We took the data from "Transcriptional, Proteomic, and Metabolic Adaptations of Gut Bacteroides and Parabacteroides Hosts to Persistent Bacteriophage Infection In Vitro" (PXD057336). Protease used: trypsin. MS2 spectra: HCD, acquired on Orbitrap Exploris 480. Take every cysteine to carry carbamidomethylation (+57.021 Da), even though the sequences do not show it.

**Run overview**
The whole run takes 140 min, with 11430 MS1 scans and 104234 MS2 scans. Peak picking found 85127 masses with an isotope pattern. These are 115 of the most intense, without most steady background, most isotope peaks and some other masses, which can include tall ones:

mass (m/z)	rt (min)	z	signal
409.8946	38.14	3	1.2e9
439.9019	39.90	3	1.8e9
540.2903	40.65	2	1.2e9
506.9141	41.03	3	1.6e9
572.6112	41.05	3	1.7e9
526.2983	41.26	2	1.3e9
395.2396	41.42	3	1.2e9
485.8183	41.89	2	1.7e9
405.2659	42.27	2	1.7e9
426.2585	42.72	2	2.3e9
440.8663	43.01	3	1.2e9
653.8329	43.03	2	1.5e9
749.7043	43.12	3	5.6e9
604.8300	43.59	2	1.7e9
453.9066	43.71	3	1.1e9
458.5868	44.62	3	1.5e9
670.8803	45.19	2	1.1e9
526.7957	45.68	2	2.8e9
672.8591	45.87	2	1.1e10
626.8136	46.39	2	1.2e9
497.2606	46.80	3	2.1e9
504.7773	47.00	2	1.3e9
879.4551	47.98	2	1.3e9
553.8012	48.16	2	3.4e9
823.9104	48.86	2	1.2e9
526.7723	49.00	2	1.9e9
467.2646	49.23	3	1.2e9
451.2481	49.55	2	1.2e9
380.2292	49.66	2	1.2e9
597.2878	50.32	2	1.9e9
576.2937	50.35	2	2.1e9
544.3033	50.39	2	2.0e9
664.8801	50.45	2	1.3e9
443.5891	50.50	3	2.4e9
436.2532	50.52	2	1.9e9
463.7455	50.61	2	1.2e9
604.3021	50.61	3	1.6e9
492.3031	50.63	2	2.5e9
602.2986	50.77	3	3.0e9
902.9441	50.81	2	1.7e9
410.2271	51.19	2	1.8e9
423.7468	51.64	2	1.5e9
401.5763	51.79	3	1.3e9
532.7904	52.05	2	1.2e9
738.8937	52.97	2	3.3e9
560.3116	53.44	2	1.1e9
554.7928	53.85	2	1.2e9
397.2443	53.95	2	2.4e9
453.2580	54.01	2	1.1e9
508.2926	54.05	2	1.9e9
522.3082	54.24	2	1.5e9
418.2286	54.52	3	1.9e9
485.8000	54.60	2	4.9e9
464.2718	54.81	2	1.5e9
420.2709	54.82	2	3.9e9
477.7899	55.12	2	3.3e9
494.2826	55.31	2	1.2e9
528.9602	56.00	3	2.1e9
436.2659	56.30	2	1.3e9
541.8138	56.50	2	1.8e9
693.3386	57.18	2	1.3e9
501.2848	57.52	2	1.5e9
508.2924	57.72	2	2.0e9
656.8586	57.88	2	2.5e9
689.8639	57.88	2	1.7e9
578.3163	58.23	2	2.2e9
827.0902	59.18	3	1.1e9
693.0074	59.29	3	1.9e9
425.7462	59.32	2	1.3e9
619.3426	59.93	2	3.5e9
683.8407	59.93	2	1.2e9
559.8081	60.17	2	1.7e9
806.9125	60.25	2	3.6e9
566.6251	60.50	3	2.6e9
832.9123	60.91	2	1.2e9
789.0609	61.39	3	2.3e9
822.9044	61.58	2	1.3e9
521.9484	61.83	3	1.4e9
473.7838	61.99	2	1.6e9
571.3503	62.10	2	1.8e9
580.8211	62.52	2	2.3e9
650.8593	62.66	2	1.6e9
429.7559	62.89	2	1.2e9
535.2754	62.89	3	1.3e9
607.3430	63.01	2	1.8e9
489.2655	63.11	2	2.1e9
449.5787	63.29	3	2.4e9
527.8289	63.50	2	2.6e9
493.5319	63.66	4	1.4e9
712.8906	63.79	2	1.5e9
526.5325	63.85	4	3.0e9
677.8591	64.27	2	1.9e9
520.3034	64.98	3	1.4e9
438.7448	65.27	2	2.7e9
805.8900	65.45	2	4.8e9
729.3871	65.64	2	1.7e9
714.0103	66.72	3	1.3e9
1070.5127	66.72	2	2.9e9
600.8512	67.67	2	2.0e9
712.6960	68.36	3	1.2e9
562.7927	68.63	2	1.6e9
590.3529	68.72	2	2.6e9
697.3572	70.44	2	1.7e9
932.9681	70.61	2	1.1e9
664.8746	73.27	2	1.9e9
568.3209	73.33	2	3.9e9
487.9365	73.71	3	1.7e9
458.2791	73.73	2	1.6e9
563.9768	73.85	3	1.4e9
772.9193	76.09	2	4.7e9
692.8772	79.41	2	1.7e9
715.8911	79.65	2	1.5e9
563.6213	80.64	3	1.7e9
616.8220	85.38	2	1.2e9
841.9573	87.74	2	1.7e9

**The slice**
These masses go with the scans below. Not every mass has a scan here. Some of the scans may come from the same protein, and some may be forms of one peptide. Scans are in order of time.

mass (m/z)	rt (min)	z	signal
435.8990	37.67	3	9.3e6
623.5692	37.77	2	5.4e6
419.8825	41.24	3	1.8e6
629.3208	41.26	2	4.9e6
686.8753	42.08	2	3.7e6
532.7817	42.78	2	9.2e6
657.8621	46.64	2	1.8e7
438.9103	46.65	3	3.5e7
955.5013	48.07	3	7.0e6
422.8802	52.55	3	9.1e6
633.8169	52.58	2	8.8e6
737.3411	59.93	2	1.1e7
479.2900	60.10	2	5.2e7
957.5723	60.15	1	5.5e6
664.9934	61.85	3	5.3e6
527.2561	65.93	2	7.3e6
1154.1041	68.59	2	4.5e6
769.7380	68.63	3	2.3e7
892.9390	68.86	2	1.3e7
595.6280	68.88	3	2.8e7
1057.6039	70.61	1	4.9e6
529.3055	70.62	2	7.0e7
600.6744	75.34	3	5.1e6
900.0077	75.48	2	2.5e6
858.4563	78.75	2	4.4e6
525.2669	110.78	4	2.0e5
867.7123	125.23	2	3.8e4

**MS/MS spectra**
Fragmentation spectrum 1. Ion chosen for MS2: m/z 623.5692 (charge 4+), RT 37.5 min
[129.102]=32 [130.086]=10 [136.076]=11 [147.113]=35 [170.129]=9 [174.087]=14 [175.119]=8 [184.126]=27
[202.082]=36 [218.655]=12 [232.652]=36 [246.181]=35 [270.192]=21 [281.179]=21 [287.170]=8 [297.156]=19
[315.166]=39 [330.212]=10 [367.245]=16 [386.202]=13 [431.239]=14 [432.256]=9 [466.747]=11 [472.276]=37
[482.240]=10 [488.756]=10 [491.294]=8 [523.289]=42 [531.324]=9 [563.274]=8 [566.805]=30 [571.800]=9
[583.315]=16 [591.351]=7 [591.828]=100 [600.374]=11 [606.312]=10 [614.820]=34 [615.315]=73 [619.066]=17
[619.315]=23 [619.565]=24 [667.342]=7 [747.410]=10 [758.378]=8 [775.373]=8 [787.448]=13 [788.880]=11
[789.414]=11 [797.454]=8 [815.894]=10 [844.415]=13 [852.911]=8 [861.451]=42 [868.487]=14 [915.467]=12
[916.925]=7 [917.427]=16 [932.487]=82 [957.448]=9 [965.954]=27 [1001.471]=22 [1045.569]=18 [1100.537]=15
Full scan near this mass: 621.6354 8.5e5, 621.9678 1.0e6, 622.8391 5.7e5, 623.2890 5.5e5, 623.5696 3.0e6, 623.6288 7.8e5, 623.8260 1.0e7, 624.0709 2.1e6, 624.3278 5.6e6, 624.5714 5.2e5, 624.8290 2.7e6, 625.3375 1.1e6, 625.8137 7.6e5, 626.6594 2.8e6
Marked peaks: nothing assigned
Putative peptide: no peptide assigned
A peptide near this m/z would explain some peaks: NSLANM[Oxidation]KPEVK (2+), giving y1 147.113, b2 202.082, y2 246.181, b3 315.166, b4 386.202, y4 472.276, y5 600.374, y6 747.410, b7 775.373, y7 861.451, y8 932.487, b9 1001.471, y9 1045.569, b10 1100.537

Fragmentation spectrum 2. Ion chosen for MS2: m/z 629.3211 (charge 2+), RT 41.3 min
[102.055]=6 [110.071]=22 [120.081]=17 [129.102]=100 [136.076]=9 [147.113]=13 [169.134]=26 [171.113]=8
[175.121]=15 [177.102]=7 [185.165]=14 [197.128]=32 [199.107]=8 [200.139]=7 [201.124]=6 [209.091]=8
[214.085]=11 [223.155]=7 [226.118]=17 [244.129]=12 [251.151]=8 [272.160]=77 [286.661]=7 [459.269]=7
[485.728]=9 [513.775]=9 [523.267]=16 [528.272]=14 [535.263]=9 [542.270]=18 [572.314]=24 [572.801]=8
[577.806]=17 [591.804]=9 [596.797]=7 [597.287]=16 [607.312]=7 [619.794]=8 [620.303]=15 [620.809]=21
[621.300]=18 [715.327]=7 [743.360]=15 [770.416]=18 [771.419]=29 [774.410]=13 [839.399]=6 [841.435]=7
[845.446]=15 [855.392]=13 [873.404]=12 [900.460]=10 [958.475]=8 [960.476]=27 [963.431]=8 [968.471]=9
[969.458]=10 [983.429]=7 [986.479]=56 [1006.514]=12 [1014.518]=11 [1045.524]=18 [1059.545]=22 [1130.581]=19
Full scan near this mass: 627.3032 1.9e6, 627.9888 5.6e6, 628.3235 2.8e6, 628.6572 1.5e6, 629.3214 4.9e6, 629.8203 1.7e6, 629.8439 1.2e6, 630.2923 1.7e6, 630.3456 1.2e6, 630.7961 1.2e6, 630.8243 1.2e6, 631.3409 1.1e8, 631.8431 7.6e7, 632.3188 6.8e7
Marked peaks:
m/z 102.055: immonium E
m/z 226.118: b2-H2O
m/z 244.129: b2
m/z 272.160: y3
m/z 542.270: b9 2+
m/z 591.804: b10 2+
m/z 620.303: precursor-H2O 2+
m/z 620.809: precursor-NH3 2+
m/z 771.419: y7
m/z 855.392: b7-H2O
m/z 873.404: b7
m/z 900.460: y8
m/z 968.471: b8-H2O
m/z 969.458: b8-NH3
m/z 986.479: b8
m/z 1014.518: y9
Putative peptide: DKNEEKEIPVG
Confidence in the match: very strong
Source protein: HdeD family acid-resistance protein (DWX27_07810, A0A3E4KNR4, Bacteroides intestinalis)
Probably co-isolated: KAVDASLDANVR (2+), giving y1 175.121, b2 200.139, y4 459.269, y7 774.410, y8 845.446, y9 960.476, y10 1059.545, y11 1130.581

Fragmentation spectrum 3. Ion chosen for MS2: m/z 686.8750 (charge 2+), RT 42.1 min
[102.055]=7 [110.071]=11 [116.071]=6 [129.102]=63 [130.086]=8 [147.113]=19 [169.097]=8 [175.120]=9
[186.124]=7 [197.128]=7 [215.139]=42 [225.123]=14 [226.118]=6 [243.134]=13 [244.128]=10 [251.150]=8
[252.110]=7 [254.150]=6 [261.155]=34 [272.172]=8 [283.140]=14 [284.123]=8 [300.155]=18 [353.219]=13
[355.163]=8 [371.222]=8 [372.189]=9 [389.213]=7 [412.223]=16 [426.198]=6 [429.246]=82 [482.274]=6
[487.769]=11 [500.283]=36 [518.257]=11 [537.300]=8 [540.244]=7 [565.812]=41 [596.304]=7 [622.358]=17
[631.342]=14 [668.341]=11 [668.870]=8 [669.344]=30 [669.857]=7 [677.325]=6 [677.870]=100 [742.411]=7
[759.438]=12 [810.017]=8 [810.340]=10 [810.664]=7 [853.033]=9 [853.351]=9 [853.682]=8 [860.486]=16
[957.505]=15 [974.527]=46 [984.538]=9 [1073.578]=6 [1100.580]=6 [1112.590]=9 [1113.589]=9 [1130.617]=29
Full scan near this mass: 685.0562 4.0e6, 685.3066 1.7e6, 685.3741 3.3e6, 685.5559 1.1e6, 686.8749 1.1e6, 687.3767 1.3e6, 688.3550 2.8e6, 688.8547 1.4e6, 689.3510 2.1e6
Marked peaks:
m/z 102.055: a1
m/z 129.102: y1-H2O
m/z 130.086: y1-NH3
m/z 147.113: y1
m/z 215.139: a2
m/z 225.123: b2-H2O
m/z 243.134: b2
m/z 244.128: y2-NH3
m/z 261.155: y2
m/z 300.155: b3
m/z 371.222: y6-H2O 2+
m/z 372.189: y3-NH3
m/z 389.213: y3
m/z 487.769: y8 2+
m/z 518.257: y4
m/z 537.300: y9 2+
m/z 565.812: y10 2+
m/z 596.304: b6-H2O
m/z 622.358: y11 2+
m/z 631.342: y5
m/z 677.870: precursor-H2O 2+
m/z 742.411: b7
m/z 759.438: y6
m/z 860.486: y7
m/z 957.505: y8-NH3
m/z 974.527: y8
m/z 984.538: b9
m/z 1112.590: b10
m/z 1113.589: y10-NH3
m/z 1130.617: y10
Putative peptide: ELGVNTKLEQNK
Confidence in the match: very strong
Source protein: SusD family protein (BILFYP9_04036, A0A6N2X0C2, Bacteroides intestinalis)

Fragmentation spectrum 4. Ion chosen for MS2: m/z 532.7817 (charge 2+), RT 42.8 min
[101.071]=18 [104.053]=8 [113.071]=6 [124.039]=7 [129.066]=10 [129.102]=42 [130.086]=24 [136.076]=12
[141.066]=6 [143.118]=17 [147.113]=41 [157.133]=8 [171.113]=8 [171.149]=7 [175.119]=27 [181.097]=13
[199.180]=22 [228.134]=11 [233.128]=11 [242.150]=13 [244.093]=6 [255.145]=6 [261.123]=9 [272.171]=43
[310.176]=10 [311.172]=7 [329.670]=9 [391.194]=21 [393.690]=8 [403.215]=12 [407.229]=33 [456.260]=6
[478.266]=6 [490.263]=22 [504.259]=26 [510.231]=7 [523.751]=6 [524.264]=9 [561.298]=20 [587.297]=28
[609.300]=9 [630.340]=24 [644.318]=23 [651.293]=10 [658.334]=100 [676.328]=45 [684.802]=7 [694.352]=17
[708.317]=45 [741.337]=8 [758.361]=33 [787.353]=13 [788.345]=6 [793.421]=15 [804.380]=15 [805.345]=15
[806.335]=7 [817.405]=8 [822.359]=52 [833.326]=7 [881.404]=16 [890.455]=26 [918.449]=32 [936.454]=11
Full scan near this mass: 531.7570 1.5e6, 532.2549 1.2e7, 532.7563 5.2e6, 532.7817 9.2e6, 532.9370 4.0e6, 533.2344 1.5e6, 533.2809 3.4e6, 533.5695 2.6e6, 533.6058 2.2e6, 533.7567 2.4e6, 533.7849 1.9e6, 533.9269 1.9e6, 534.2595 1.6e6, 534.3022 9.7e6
Marked peaks:
m/z 104.053: immonium M
m/z 129.102: y1-H2O
m/z 130.086: y1-NH3
m/z 136.076: immonium Y
m/z 147.113: y1
m/z 310.176: y2
m/z 329.670: b6 2+
m/z 407.229: y3
m/z 456.260: b4
m/z 478.266: y4
m/z 524.264: precursor-NH3 2+
m/z 587.297: b5
m/z 609.300: y5
m/z 630.340: a6
m/z 658.334: b6
m/z 793.421: y7
m/z 890.455: a8
m/z 918.449: b8
Putative peptide: RDLAMAPYK
Confidence in the match: very strong
Source protein: SusD family protein (BILFYP9_04036, A0A6N2X0C2, Bacteroides intestinalis)
Probably co-isolated: AGLNGM[Oxidation]TMPR (2+), giving b2 129.066, y1 175.119, b3 242.150, y2 272.171, y3 403.215, y4 504.259, y5 651.293, y6 708.317, y7 822.359

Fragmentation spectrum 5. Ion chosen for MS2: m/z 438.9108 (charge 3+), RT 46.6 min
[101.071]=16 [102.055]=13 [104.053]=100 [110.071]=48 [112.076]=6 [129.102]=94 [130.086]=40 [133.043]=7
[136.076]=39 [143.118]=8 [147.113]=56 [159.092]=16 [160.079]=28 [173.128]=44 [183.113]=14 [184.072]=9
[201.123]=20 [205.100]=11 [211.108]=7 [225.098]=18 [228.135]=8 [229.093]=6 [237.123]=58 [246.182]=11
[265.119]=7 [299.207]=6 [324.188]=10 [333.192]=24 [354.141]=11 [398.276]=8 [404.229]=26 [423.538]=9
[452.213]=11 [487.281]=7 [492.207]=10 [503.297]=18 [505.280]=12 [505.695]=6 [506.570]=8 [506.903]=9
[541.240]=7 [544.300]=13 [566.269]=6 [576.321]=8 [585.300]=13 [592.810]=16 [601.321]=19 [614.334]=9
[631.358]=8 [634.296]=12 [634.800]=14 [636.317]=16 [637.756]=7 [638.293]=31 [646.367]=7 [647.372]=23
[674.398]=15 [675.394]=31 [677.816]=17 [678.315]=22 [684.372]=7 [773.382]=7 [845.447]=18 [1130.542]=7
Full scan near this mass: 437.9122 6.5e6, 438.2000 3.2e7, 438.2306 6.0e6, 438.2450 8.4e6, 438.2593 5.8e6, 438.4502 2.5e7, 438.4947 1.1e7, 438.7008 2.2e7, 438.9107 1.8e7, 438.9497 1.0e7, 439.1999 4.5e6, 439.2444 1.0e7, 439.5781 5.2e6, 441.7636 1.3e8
Marked peaks:
m/z 101.071: immonium Q
m/z 129.102: y1-H2O
m/z 130.086: y1-NH3
m/z 147.113: y1
m/z 159.092: immonium W
m/z 211.108: b2-NH3
m/z 228.135: b2
m/z 333.192: y2
m/z 404.229: y3
m/z 487.281: y8 2+
m/z 503.297: y4
m/z 544.300: y9 2+
m/z 585.300: b5
m/z 592.810: y10-NH3 2+
m/z 601.321: y10 2+
m/z 614.334: y5-NH3
m/z 631.358: y5
m/z 684.372: b6
m/z 845.447: y7
Putative peptide: LNNKDVQVAWK
Confidence in the match: very strong
Source protein: SusD family protein (BILFYP9_04036, A0A6N2X0C2, Bacteroides intestinalis)
Probably co-isolated: MTYSHEVEHMCVVK (4+), giving y2 246.182, y4 505.280, y5 636.317, y6 773.382, y9 1130.542

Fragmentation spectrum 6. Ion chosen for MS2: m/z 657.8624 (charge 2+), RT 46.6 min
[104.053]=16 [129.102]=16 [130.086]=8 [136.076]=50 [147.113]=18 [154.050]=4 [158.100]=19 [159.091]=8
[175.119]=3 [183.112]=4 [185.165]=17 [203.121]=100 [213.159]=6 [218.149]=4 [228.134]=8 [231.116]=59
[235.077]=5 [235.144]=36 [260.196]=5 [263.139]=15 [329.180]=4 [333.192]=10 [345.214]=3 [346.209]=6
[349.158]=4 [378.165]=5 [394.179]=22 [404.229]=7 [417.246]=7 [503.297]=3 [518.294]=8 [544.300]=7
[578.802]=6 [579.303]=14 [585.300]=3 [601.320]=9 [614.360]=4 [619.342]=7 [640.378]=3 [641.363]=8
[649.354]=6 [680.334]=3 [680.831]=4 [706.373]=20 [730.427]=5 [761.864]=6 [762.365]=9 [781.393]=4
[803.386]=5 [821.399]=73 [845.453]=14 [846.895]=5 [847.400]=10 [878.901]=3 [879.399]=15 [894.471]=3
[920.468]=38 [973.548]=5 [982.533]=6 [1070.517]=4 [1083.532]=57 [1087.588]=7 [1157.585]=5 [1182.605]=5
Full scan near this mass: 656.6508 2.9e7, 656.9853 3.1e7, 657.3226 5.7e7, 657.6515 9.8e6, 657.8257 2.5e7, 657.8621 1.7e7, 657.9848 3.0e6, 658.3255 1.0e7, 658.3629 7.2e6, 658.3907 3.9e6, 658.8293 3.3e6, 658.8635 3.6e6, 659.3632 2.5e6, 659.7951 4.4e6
Same neutral mass as scan 5, in a different charge state and at about the same time. The peaks in common include scan 5's b5, y1, y2, y3, y4, y7, y9 2+ and y10 2+.
Marked peaks:
m/z 129.102: y1-H2O
m/z 130.086: y1-NH3
m/z 147.113: y1
m/z 159.091: immonium W
m/z 228.134: b2
m/z 333.192: y2
m/z 404.229: y3
m/z 503.297: y4
m/z 544.300: y9 2+
m/z 585.300: b5
m/z 601.320: y10 2+
m/z 649.354: precursor-NH3 2+
m/z 730.427: y6
m/z 845.453: y7
m/z 894.471: b8-NH3
m/z 973.548: y8
m/z 982.533: b9
m/z 1087.588: y9
Putative peptide: LNNKDVQVAWK
Confidence in the match: strong
Source protein: SusD family protein (BILFYP9_04036, A0A6N2X0C2, Bacteroides intestinalis)
Probably co-isolated: MVYVDSTTAQAK (2+), giving y2 218.149, b2 231.116, y3 346.209, b3 394.179, y4 417.246, y5 518.294, y6 619.342, y7 706.373, y8 821.399, y9 920.468, y10 1083.532, y11 1182.605

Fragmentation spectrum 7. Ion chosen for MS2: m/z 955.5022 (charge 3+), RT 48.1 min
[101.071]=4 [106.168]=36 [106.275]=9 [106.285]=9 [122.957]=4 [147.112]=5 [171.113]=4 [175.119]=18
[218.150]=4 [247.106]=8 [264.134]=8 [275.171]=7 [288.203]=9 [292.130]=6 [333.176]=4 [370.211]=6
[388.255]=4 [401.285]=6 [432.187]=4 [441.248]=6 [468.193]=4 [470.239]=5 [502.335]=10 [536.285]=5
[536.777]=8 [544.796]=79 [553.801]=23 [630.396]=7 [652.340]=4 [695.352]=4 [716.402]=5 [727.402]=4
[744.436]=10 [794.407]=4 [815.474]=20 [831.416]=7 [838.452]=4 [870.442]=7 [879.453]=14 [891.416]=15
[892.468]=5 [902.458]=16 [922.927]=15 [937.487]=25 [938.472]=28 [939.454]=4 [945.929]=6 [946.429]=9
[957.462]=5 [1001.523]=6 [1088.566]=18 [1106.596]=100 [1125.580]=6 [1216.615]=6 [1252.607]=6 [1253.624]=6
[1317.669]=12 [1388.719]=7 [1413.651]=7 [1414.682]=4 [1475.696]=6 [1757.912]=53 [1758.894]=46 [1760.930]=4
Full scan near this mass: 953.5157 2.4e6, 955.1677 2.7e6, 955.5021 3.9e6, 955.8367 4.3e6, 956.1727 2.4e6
Marked peaks: nothing assigned
Putative peptide: no reliable match

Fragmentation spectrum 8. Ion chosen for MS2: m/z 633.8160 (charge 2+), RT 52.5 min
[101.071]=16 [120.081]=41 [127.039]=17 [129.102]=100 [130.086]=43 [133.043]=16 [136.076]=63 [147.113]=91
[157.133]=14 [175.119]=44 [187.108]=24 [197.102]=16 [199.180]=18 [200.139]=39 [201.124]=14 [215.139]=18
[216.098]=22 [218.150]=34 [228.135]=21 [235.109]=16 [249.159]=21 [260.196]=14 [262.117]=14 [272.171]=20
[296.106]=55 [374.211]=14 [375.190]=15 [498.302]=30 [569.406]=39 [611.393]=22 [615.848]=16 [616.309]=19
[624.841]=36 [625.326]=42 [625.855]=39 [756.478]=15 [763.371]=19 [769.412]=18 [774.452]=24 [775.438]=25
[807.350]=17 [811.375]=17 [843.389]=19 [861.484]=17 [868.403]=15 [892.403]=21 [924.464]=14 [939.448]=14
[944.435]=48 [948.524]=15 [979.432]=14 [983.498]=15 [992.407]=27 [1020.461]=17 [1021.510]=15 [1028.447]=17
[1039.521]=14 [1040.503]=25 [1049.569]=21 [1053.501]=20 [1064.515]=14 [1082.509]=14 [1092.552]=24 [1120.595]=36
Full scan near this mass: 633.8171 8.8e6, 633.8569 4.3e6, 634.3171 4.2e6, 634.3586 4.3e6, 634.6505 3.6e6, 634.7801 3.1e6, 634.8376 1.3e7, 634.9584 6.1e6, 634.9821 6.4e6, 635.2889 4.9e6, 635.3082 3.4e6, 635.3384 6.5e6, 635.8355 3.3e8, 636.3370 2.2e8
Marked peaks:
m/z 120.081: immonium F
m/z 133.043: immonium C(cam)
m/z 175.119: y1
m/z 197.102: b2-NH3
m/z 763.371: b6
m/z 811.375: y6
m/z 892.403: b7
m/z 924.464: y7
m/z 979.432: b8
m/z 1053.501: y8
Putative peptide: GRELCFESLR
Confidence in the match: strong
Source protein: SusD family protein (BILFYP9_04036, A0A6N2X0C2, Bacteroides intestinalis)
Probably co-isolated: RLIDIYSSTAK (2+), giving y1 147.113, y2 218.150, b4 498.302, b5 611.393, y7 769.412, b6 774.452, b7 861.484, b9 1049.569, b10 1120.595

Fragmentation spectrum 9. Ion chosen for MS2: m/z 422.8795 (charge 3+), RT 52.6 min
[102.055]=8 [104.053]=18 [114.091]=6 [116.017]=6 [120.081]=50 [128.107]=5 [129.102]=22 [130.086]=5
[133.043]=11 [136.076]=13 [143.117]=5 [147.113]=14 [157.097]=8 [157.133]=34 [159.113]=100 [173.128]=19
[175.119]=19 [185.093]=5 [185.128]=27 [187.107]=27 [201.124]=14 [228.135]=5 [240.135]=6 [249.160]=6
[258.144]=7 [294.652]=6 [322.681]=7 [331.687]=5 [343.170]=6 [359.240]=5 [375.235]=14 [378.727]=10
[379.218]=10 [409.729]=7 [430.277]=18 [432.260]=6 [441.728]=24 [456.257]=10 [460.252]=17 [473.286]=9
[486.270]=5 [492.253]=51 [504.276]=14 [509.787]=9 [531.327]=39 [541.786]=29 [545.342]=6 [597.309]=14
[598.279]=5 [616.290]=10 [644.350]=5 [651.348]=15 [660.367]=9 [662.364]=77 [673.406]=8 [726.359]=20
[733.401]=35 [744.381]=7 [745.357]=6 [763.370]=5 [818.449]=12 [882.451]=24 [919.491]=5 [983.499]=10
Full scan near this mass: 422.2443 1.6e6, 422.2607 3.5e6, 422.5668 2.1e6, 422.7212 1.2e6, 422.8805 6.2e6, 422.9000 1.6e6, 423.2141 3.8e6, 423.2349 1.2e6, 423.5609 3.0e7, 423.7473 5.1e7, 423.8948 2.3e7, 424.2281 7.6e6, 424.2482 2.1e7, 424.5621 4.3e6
Marked peaks:
m/z 102.055: immonium E
m/z 120.081: immonium F
m/z 133.043: immonium C(cam)
m/z 175.119: y1
m/z 343.170: b3
m/z 375.235: y3
m/z 456.257: b4
m/z 486.270: y4-H2O
m/z 504.276: y4
m/z 598.279: b5-H2O
m/z 616.290: b5
m/z 651.348: y5
m/z 745.357: b6-H2O
Putative peptide: GRELCFESLR
Confidence in the match: very strong
Source protein: SusD family protein (BILFYP9_04036, A0A6N2X0C2, Bacteroides intestinalis)
Probably co-isolated: LAMTAAIR (2+), giving b2 185.128, y3 359.240, y4 430.277, y5 531.327, y6 662.364, y7 733.401

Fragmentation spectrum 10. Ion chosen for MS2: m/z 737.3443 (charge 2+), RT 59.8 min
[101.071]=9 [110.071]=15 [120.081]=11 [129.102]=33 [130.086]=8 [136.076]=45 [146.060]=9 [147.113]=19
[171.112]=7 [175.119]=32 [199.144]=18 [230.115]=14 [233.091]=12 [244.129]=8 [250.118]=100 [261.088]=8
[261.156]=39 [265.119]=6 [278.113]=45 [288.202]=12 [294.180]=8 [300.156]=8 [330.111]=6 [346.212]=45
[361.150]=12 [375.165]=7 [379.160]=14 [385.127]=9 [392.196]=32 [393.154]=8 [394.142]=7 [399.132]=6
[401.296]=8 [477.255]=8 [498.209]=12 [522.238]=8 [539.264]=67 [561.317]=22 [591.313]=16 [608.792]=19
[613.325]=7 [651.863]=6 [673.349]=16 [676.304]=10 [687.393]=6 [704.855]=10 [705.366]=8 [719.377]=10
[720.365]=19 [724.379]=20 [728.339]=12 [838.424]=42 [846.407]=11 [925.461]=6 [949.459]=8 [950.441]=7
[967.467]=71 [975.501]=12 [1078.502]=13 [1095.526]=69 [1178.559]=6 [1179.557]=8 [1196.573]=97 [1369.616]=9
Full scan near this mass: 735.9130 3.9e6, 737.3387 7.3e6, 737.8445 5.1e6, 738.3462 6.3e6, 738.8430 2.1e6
Marked peaks:
m/z 101.071: immonium Q
m/z 136.076: immonium Y
m/z 175.119: y1
m/z 230.115: internal TQ
m/z 250.118: a2
m/z 261.088: b2-NH3
m/z 265.119: internal YT
m/z 278.113: b2
m/z 288.202: y2
m/z 361.150: b3-H2O
m/z 379.160: b3
m/z 539.264: y8-H2O 2+
m/z 561.317: y4
m/z 724.379: y5
m/z 728.339: precursor-H2O 2+
m/z 838.424: y6
m/z 949.459: y7-H2O
m/z 950.441: y7-NH3
m/z 967.467: y7
m/z 1078.502: y8-NH3
m/z 1095.526: y8
m/z 1178.559: y9-H2O
m/z 1179.557: y9-NH3
m/z 1196.573: y9
Putative peptide: NYTQENYCILR
Confidence in the match: weak
Alternative assignments: NYTQENYCLLR - weak
Leucine and isoleucine cannot be told apart here.
Source protein: SusD family protein (BILFYP9_04036, A0A6N2X0C2, Bacteroides intestinalis)

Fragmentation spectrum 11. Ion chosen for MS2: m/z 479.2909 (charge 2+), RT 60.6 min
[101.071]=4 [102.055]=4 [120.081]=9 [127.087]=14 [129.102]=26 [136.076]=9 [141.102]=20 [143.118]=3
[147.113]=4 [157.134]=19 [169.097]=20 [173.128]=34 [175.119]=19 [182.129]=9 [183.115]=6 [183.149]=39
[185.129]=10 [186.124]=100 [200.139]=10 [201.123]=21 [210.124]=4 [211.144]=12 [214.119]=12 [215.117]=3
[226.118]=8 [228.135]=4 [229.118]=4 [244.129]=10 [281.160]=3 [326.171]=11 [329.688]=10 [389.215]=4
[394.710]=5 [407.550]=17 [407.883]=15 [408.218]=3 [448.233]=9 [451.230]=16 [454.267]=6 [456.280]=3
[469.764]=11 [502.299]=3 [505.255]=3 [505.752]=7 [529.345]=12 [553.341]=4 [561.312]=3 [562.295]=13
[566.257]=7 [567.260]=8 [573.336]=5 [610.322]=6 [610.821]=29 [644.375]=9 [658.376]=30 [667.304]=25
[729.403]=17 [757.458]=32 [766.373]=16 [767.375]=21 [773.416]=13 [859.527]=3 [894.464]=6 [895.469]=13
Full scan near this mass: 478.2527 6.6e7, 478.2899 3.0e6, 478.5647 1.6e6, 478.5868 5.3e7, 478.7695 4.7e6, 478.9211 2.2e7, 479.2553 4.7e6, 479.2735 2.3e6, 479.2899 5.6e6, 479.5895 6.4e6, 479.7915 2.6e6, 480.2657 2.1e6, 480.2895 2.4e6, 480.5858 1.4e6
Marked peaks:
m/z 102.055: immonium E
m/z 173.128: a2
m/z 175.119: y1
m/z 183.115: b2-H2O
m/z 201.123: b2
m/z 529.345: y5
m/z 757.458: y7
Putative peptide: TVVEGILAR
Confidence in the match: very strong
Source protein: SusD family protein (BILFYP9_04036, A0A6N2X0C2, Bacteroides intestinalis)
Probably co-isolated: NVPLDKVTDFER (3+), giving b2 214.119, y3 451.230, y4 566.257, y5 667.304, y6 766.373, y7 894.464

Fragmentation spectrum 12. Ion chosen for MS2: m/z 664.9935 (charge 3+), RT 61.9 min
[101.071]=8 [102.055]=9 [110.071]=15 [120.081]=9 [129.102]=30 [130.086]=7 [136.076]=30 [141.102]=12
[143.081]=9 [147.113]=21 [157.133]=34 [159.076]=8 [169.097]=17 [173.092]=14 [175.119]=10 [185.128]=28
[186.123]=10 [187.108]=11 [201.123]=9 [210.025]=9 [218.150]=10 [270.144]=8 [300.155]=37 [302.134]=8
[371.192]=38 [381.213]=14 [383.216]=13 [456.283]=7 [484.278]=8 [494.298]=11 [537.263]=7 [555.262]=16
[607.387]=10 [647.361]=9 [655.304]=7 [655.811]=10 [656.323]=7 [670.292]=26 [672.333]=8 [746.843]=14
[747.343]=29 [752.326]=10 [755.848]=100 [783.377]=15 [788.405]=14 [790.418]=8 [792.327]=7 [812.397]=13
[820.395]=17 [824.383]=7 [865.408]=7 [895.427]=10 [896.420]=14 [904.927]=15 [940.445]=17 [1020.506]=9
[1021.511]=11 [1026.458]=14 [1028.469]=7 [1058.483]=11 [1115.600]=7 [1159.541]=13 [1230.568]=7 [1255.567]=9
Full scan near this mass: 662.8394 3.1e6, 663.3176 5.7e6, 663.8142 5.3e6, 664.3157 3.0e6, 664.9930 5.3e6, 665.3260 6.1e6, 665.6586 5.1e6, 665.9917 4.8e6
Marked peaks:
m/z 102.055: immonium E
m/z 110.071: immonium H
m/z 129.102: y1-H2O
m/z 130.086: y1-NH3
m/z 136.076: immonium Y
m/z 147.113: y1
m/z 157.133: a2
m/z 185.128: b2
m/z 201.123: y2-NH3
m/z 218.150: y2
m/z 300.155: b3
m/z 381.213: y3
m/z 494.298: y4
m/z 607.387: y5
m/z 896.420: y15-NH3 2+
m/z 904.927: y15 2+
m/z 940.445: y16 2+
Putative peptide: LADSIHENDNNYILYAK
Confidence in the match: very strong
Source protein: 6-bladed beta-propeller (BILFYP9_01503, A0A6N2TDU9, Bacteroides intestinalis)

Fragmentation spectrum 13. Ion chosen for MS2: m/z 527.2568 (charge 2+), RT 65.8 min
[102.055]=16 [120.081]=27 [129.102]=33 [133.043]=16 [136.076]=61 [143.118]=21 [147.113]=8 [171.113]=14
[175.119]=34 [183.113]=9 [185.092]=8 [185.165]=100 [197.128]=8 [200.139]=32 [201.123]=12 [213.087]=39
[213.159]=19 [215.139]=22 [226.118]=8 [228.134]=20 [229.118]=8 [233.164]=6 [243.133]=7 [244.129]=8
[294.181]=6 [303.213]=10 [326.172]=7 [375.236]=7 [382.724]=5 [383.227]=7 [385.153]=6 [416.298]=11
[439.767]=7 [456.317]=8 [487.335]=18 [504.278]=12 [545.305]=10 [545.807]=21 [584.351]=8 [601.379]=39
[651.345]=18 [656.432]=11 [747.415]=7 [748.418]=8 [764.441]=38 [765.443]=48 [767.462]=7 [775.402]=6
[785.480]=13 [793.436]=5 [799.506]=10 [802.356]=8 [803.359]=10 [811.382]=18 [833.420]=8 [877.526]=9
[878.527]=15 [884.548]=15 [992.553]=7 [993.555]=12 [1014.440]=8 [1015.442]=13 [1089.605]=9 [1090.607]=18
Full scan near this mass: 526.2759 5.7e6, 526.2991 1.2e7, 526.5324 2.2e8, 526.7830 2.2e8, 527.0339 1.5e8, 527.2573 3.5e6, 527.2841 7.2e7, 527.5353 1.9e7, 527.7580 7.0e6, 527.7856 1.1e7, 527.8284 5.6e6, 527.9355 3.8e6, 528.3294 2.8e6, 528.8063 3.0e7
Relative to scan 9, this peptide measures about 213.12 Da lighter. Shared peaks include that scan's y1, y3, y4 and y5. Shifted by that mass: scan 9's b4 to 243.133 (b2 here).
Marked peaks:
m/z 102.055: a1
m/z 120.081: immonium F
m/z 133.043: immonium C(cam)
m/z 175.119: y1
m/z 215.139: a2
m/z 243.133: b2
m/z 244.129: y4-NH3 2+
m/z 326.172: y5 2+
m/z 375.236: y3
m/z 385.153: b3-H2O
m/z 504.278: y4
m/z 651.345: y5
m/z 811.382: y6
Putative peptide: ELCFESLR
Confidence in the match: very strong
Source protein: SusD family protein (BILFYP9_04036, A0A6N2X0C2, Bacteroides intestinalis)
Probably co-isolated: VINLDKDSEPDIYNAIKR (4+), giving b2 213.159, y2 303.213, y3 416.298, y4 487.335, y5 601.379, y6 764.441, y7 877.526, y8 992.553, y9 1089.605

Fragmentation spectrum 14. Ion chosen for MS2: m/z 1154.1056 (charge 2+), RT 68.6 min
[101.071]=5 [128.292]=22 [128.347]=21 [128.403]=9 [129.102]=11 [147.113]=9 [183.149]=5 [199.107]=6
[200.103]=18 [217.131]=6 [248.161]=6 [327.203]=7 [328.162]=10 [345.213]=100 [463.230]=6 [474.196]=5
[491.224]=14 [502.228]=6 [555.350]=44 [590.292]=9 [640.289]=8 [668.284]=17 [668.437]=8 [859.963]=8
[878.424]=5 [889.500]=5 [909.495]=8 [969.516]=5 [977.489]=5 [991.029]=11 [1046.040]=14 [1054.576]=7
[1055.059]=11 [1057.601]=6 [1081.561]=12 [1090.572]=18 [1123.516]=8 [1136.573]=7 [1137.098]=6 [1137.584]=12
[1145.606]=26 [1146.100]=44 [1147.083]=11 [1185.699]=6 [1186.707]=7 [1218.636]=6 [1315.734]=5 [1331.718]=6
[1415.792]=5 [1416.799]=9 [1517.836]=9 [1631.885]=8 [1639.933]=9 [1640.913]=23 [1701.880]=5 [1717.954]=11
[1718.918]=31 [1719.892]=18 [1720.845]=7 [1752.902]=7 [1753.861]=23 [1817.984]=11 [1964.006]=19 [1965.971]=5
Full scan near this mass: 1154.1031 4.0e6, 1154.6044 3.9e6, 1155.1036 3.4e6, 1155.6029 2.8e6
Marked peaks:
m/z 101.071: a2
m/z 129.102: y1-H2O
m/z 147.113: y1
m/z 200.103: b3
m/z 248.161: y2
m/z 327.203: y3-H2O
m/z 328.162: b4
m/z 345.213: y3
m/z 463.230: a5
m/z 474.196: b5-NH3
m/z 491.224: b5
m/z 555.350: y5
m/z 590.292: b6
m/z 668.437: y6
m/z 1046.040: y18-NH3 2+
m/z 1057.601: y9
m/z 1081.561: y19-NH3 2+
m/z 1185.699: y10
m/z 1186.707: y10 isotope
m/z 1415.792: y12
Putative peptide: GAAQYVSNTTEKNQFLPIPTK
Confidence in the match: very strong
Source protein: SusD family protein (BILFYP9_04036, A0A6N2X0C2, Bacteroides intestinalis)

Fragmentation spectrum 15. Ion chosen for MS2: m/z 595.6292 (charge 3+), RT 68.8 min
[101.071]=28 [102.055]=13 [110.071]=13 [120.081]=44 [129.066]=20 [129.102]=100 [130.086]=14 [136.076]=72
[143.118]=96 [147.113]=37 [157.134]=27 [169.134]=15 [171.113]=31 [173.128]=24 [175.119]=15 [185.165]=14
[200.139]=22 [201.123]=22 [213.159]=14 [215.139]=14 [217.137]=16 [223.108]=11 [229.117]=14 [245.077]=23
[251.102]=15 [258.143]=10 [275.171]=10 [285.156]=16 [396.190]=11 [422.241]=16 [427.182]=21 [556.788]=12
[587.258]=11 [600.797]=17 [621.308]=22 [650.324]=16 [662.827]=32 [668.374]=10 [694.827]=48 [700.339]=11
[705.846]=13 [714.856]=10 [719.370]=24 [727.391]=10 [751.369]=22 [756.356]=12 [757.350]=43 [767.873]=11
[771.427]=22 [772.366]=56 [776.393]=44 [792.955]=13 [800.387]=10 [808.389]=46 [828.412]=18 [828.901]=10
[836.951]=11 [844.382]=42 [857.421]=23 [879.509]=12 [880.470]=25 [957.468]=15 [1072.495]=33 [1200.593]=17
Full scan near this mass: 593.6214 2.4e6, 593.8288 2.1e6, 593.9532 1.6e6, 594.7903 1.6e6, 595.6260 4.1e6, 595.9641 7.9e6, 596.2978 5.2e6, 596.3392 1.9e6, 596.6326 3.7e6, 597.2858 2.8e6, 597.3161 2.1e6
Marked peaks:
m/z 101.071: a2
m/z 102.055: immonium E
m/z 120.081: immonium F
m/z 129.066: b2
m/z 129.102: y1-H2O
m/z 130.086: y1-NH3
m/z 136.076: immonium Y
m/z 147.113: y1
m/z 258.143: y2-NH3
m/z 275.171: y2
m/z 422.241: y3
m/z 600.797: y10 2+
m/z 650.324: y11 2+
m/z 705.846: y12-H2O 2+
m/z 714.856: y12 2+
m/z 757.350: y6
m/z 772.366: y13 2+
m/z 828.412: b8
m/z 828.901: y14 2+
m/z 844.382: y7
m/z 857.421: y15 2+
m/z 957.468: y8
m/z 1072.495: y9
m/z 1200.593: y10
Putative peptide: AGIDEVKDLSYGDFQK
Confidence in the match: very strong
Source protein: SusD family protein (BILFYP9_04036, A0A6N2X0C2, Bacteroides intestinalis)

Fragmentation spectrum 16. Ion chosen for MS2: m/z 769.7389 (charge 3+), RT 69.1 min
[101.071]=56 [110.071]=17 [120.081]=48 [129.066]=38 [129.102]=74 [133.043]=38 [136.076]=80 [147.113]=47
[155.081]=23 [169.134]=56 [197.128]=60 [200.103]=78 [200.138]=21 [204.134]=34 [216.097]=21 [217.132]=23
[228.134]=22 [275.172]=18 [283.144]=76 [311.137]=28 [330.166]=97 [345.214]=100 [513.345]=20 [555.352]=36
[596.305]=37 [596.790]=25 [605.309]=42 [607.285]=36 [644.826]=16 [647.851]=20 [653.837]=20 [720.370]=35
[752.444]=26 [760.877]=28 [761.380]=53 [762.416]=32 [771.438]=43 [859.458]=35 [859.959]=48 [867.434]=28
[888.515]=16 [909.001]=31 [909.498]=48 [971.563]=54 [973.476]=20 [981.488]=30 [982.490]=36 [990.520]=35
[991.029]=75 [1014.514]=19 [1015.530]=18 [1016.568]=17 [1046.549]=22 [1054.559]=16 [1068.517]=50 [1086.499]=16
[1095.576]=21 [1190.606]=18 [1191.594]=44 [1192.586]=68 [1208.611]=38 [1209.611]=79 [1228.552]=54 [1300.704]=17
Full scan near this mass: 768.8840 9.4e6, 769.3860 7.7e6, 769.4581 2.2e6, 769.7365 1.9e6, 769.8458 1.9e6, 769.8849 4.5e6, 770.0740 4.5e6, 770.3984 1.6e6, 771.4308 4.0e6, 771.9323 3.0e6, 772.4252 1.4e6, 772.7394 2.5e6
Same neutral mass as scan 14, at another charge. Recurring here: scan 14's b3, y1, y3 and y5.
Marked peaks:
m/z 101.071: a2
m/z 120.081: immonium F
m/z 129.066: b2
m/z 129.102: y1-H2O
m/z 136.076: immonium Y
m/z 147.113: y1
m/z 200.103: b3
m/z 311.137: b4-NH3
m/z 345.214: y3
m/z 555.352: y5
m/z 859.458: y15 2+
m/z 859.959: y15 2+ isotope
m/z 909.001: y16 2+
m/z 909.498: y16 2+ isotope
m/z 973.476: b18-NH3 2+
m/z 990.520: y17 2+
m/z 991.029: y17 2+ isotope
m/z 1054.559: y18 2+
Putative peptide: GAAQYVSNTTEKNQFLPIPTK
Confidence in the match: strong
Source protein: SusD family protein (BILFYP9_04036, A0A6N2X0C2, Bacteroides intestinalis)
Probably co-isolated: FYCSNFLCTAGAK (2+), giving y3 275.172, y6 607.285, y7 720.370, y8 867.434, y9 981.488, y10 1068.517, y11 1228.552

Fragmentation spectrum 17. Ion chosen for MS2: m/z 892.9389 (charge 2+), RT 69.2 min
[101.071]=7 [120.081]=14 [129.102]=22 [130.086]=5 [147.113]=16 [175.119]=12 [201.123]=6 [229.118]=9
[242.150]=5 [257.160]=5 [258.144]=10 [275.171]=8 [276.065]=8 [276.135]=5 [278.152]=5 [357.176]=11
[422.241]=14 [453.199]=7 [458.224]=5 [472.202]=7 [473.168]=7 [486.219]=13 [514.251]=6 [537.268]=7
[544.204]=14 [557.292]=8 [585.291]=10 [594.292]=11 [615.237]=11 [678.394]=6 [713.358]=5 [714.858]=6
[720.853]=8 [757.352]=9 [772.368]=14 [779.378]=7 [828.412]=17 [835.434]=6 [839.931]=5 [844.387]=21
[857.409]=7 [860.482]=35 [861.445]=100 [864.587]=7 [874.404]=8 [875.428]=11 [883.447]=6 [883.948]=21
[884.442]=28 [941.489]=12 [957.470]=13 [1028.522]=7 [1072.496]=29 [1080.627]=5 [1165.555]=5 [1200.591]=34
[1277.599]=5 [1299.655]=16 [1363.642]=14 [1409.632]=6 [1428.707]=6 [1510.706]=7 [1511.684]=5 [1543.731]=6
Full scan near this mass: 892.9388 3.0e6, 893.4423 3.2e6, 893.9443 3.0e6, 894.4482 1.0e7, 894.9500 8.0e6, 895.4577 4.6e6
The same neutral mass as scan 15, in a different charge state and at about the same time. Shared peaks include scan 15's y6, y7, y8, y9, y10, y12 2+, y13 2+ and y15 2+.
Marked peaks:
m/z 101.071: a2
m/z 120.081: immonium F
m/z 129.102: y1-H2O
m/z 130.086: y1-NH3
m/z 147.113: y1
m/z 201.123: internal LS
m/z 229.118: internal ID
m/z 242.150: b3
m/z 257.160: y2-H2O
m/z 258.144: y2-NH3
m/z 275.171: y2
m/z 276.135: internal FQ
m/z 357.176: b4
m/z 422.241: y3
m/z 458.224: a5
m/z 486.219: b5
m/z 537.268: y4
m/z 557.292: a6
m/z 585.291: b6
m/z 594.292: y5
m/z 714.858: y12 2+
m/z 757.352: y6
m/z 772.368: y13 2+
m/z 828.412: b8
m/z 844.387: y7
m/z 857.409: y15 2+
m/z 883.948: precursor-H2O 2+
m/z 941.489: b9
m/z 957.470: y8
m/z 1028.522: b10
m/z 1072.496: y9
m/z 1200.591: y10
m/z 1299.655: y11
m/z 1363.642: b13
m/z 1428.707: y12
m/z 1510.706: b14
m/z 1543.731: y13
Putative peptide: AGIDEVKDLSYGDFQK
Confidence in the match: very strong
Source protein: SusD family protein (BILFYP9_04036, A0A6N2X0C2, Bacteroides intestinalis)

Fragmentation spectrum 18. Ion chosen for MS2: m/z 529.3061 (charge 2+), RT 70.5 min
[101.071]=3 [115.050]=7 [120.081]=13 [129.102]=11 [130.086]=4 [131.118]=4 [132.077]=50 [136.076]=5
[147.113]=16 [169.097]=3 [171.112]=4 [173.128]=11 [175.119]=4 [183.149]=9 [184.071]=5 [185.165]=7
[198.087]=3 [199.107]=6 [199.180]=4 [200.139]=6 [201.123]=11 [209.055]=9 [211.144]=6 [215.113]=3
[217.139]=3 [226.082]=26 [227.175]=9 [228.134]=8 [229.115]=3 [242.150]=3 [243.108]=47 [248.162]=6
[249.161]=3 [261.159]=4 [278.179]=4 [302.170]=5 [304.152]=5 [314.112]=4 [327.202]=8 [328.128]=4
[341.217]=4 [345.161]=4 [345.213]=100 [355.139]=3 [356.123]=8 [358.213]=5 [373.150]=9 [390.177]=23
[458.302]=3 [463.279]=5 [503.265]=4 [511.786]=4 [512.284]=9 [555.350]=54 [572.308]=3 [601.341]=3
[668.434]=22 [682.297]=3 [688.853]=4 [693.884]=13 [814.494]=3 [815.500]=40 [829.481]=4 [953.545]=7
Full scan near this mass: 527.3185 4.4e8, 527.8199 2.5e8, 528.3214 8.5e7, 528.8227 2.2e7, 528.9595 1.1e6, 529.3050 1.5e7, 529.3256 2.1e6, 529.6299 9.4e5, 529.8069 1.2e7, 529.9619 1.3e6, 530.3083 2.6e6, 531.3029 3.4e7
Relative to scan 16, this peptide measures about 1249.60 Da lighter. Recurring here: that scan's y1, y3 and y5.
Marked peaks:
m/z 101.071: immonium Q
m/z 120.081: immonium F
m/z 129.102: y1-H2O
m/z 130.086: y1-NH3
m/z 147.113: y1
m/z 171.112: internal PT-CO
m/z 183.149: internal LP-CO
m/z 199.107: internal PT
m/z 211.144: internal LP
m/z 215.113: a2
m/z 226.082: b2-NH3
m/z 243.108: b2
m/z 248.162: y2
m/z 261.159: internal FL
m/z 278.179: y5 2+
m/z 327.202: y3-H2O
m/z 345.213: y3
m/z 358.213: internal FLP
m/z 373.150: b3-NH3
m/z 390.177: b3
m/z 458.302: y4
m/z 463.279: y8-H2O 2+
m/z 503.265: b4
m/z 555.350: y5
m/z 668.434: y6
m/z 815.500: y7
Putative peptide: NQFLPIPTK
Confidence in the match: very strong
Source protein: SusD family protein (BILFYP9_04036, A0A6N2X0C2, Bacteroides intestinalis)

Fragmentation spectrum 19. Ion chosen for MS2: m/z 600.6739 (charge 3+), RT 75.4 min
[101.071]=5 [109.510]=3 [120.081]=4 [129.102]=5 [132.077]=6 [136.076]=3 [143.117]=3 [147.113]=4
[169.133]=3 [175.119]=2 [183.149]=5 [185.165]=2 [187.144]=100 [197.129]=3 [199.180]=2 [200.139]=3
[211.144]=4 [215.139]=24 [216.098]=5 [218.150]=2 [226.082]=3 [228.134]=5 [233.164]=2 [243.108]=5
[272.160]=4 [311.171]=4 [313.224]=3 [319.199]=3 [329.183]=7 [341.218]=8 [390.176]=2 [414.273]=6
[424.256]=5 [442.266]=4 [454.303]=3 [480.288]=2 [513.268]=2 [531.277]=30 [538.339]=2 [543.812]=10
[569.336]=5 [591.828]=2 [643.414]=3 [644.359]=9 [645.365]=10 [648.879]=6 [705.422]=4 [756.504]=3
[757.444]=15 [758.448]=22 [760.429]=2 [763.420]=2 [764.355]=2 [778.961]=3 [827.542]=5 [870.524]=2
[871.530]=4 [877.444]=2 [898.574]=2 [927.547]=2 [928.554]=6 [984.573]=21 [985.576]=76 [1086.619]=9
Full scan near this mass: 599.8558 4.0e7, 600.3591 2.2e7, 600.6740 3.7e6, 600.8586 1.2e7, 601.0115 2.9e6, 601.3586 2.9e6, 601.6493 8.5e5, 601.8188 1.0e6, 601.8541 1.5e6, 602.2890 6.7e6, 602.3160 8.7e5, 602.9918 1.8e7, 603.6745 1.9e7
Marked peaks:
m/z 101.071: immonium Q
m/z 120.081: immonium F
m/z 129.102: y1-H2O
m/z 147.113: y1
m/z 226.082: b2-NH3
m/z 243.108: b2
m/z 390.176: b3
m/z 543.812: y10 2+
m/z 648.879: y12 2+
m/z 705.422: y13 2+
m/z 760.429: y7
m/z 778.961: y14 2+
m/z 1086.619: y10
Putative peptide: NQFLPIPTKELGVNTK via the M+1 peak
Confidence in the match: moderate
Source protein: SusD family protein (BILFYP9_04036, A0A6N2X0C2, Bacteroides intestinalis), if the peptide is right

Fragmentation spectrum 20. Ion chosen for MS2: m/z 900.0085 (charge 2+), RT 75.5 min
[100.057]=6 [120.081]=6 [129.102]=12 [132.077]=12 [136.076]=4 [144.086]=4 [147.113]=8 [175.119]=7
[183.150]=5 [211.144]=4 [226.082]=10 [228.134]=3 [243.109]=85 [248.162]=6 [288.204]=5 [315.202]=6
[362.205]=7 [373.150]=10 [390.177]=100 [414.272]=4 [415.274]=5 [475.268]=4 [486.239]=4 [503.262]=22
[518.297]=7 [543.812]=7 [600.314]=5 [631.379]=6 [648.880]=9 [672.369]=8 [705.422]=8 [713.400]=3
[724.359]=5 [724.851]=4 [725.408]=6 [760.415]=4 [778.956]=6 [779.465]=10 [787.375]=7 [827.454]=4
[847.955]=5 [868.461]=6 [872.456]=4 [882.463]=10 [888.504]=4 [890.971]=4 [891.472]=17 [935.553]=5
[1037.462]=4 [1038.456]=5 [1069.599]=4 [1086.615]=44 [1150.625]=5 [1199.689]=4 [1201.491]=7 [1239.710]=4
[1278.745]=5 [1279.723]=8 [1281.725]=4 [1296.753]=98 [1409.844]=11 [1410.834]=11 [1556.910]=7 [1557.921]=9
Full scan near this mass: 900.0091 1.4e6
Relative to scan 18, this peptide measures about 741.40 Da heavier. Shared peaks include that scan's b2, b3, b4, y1 and y2. Moved by the same mass, divided by the ion's charge: that scan's y3 to 1086.615 (y10 here), y4 to 1199.689 (y11 here), y5 to 1296.753 (y12 here), y5 2+ to 648.880 (y12 2+ here), y6 to 1409.844 (y13 here).
Marked peaks:
m/z 120.081: immonium F
m/z 129.102: y1-H2O
m/z 147.113: y1
m/z 183.150: internal LP-CO
m/z 211.144: internal LP
m/z 226.082: b2-NH3
m/z 243.109: b2
m/z 248.162: y2
m/z 362.205: y3
m/z 373.150: b3-NH3
m/z 390.177: b3
m/z 475.268: a4
m/z 486.239: b4-NH3
m/z 503.262: b4
m/z 518.297: y5
m/z 543.812: y10 2+
m/z 600.314: b5
m/z 631.379: y6
m/z 648.880: y12 2+
m/z 705.422: y13 2+
m/z 713.400: b6
m/z 760.415: y7
m/z 778.956: y14 2+
m/z 779.465: y14 2+ isotope
m/z 1069.599: y10-NH3
m/z 1086.615: y10
m/z 1150.625: b10-H2O
m/z 1199.689: y11
m/z 1278.745: y12-H2O
m/z 1279.723: y12-NH3
m/z 1281.725: b11
m/z 1296.753: y12
m/z 1409.844: y13
m/z 1556.910: y14
m/z 1557.921: y14 isotope
Putative peptide: NQFLPIPTKELGVNTK
Confidence in the match: very strong
Source protein: SusD family protein (BILFYP9_04036, A0A6N2X0C2, Bacteroides intestinalis)

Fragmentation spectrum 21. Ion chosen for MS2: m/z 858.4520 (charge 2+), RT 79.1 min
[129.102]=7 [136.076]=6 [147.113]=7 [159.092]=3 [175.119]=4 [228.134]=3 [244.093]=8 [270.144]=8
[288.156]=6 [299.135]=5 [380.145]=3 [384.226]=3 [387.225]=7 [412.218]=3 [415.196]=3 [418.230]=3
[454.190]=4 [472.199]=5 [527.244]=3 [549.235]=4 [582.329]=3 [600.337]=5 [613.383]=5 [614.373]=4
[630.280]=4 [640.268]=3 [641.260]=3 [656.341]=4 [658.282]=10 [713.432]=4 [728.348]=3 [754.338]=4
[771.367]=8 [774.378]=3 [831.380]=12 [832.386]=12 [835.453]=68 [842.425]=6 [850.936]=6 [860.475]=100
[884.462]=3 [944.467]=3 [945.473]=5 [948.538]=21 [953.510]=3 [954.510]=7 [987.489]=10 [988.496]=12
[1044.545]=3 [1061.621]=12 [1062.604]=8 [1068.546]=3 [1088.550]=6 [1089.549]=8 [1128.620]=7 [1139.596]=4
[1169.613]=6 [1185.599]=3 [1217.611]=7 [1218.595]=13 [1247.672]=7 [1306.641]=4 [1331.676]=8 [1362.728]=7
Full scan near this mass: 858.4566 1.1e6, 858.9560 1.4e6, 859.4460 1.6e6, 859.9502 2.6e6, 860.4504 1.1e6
Marked peaks: nothing assigned
Putative peptide: no confident match

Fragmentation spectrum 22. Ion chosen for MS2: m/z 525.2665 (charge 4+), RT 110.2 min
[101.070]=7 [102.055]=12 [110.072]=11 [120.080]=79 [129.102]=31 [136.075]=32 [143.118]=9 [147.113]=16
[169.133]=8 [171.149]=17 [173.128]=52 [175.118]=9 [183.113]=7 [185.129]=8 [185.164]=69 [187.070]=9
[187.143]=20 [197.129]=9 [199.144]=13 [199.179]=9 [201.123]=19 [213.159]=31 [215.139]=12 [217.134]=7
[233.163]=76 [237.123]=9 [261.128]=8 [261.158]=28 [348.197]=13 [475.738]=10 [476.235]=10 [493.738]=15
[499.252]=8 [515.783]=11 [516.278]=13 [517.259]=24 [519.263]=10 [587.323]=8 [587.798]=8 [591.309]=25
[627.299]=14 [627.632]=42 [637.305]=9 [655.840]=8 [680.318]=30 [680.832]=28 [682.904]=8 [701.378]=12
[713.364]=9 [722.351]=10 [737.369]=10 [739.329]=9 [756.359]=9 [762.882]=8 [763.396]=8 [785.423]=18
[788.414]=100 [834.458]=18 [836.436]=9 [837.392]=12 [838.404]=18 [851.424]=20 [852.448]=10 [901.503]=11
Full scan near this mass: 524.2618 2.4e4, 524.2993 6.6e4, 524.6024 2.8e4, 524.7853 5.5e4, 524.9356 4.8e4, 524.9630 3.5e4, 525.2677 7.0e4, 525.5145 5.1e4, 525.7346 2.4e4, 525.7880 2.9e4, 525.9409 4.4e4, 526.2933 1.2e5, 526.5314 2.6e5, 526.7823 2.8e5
Marked peaks: nothing assigned
Putative peptide: no confident match

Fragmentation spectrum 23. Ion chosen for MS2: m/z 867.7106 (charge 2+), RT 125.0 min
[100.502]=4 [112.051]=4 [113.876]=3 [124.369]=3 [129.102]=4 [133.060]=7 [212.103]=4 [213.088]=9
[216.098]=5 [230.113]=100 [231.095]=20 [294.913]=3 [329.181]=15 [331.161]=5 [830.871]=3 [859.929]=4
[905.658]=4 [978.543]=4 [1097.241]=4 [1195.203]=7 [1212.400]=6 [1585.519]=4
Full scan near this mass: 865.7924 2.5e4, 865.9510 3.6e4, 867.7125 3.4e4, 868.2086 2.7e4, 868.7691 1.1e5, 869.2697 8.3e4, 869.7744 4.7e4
Marked peaks: nothing assigned
Putative peptide: unidentified

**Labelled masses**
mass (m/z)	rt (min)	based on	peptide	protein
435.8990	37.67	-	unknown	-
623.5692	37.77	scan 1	unknown	-
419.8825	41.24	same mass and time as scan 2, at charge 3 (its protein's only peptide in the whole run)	DKNEEKEIPVG	HdeD family acid-resistance protein (A0A3E4KNR4) (rests on one peptide)
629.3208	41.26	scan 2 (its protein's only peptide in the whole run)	DKNEEKEIPVG	HdeD family acid-resistance protein (A0A3E4KNR4) (rests on one peptide)
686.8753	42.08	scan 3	ELGVNTKLEQNK	SusD family protein (A0A6N2X0C2)
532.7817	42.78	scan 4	RDLAMAPYK	SusD family protein (A0A6N2X0C2)
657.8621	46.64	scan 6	LNNKDVQVAWK	SusD family protein (A0A6N2X0C2)
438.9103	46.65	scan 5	LNNKDVQVAWK	SusD family protein (A0A6N2X0C2)
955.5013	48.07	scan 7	unknown	-
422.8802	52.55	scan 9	GRELCFESLR	SusD family protein (A0A6N2X0C2)
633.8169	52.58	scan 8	GRELCFESLR	SusD family protein (A0A6N2X0C2)
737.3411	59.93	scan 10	NYTQENYCILR (I or L uncertain)	SusD family protein (A0A6N2X0C2)
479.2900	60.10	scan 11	TVVEGILAR	SusD family protein (A0A6N2X0C2)
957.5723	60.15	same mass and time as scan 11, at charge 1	TVVEGILAR	SusD family protein (A0A6N2X0C2)
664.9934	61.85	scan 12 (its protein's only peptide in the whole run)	LADSIHENDNNYILYAK	6-bladed beta-propeller (A0A6N2TDU9) (rests on one peptide)
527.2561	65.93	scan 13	ELCFESLR	SusD family protein (A0A6N2X0C2)
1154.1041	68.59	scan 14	GAAQYVSNTTEKNQFLPIPTK	SusD family protein (A0A6N2X0C2)
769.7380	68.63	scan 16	GAAQYVSNTTEKNQFLPIPTK	SusD family protein (A0A6N2X0C2)
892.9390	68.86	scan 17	AGIDEVKDLSYGDFQK	SusD family protein (A0A6N2X0C2)
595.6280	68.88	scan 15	AGIDEVKDLSYGDFQK	SusD family protein (A0A6N2X0C2)
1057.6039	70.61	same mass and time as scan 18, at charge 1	NQFLPIPTK	SusD family protein (A0A6N2X0C2)
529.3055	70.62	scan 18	NQFLPIPTK	SusD family protein (A0A6N2X0C2)
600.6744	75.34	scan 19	NQFLPIPTKELGVNTK via the M+1 peak (uncertain)	SusD family protein (A0A6N2X0C2), if the peptide is right
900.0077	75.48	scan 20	NQFLPIPTKELGVNTK	SusD family protein (A0A6N2X0C2)
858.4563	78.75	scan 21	unknown	-
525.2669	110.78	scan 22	unknown	-
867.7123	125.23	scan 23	unknown	-

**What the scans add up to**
- Scans 3, 4, 5, 6, 8, 9, 10, 11, 13, 14, 15, 16, 17, 18 and 20: 11 peptides of SusD family protein (BILFYP9_04036, A0A6N2X0C2, Bacteroides intestinalis). These scans cover residues 211-219, 337-356, 381-391, 425-440, 447-456 and 491-523 of its 526 residues. Scan 19 may belong here too.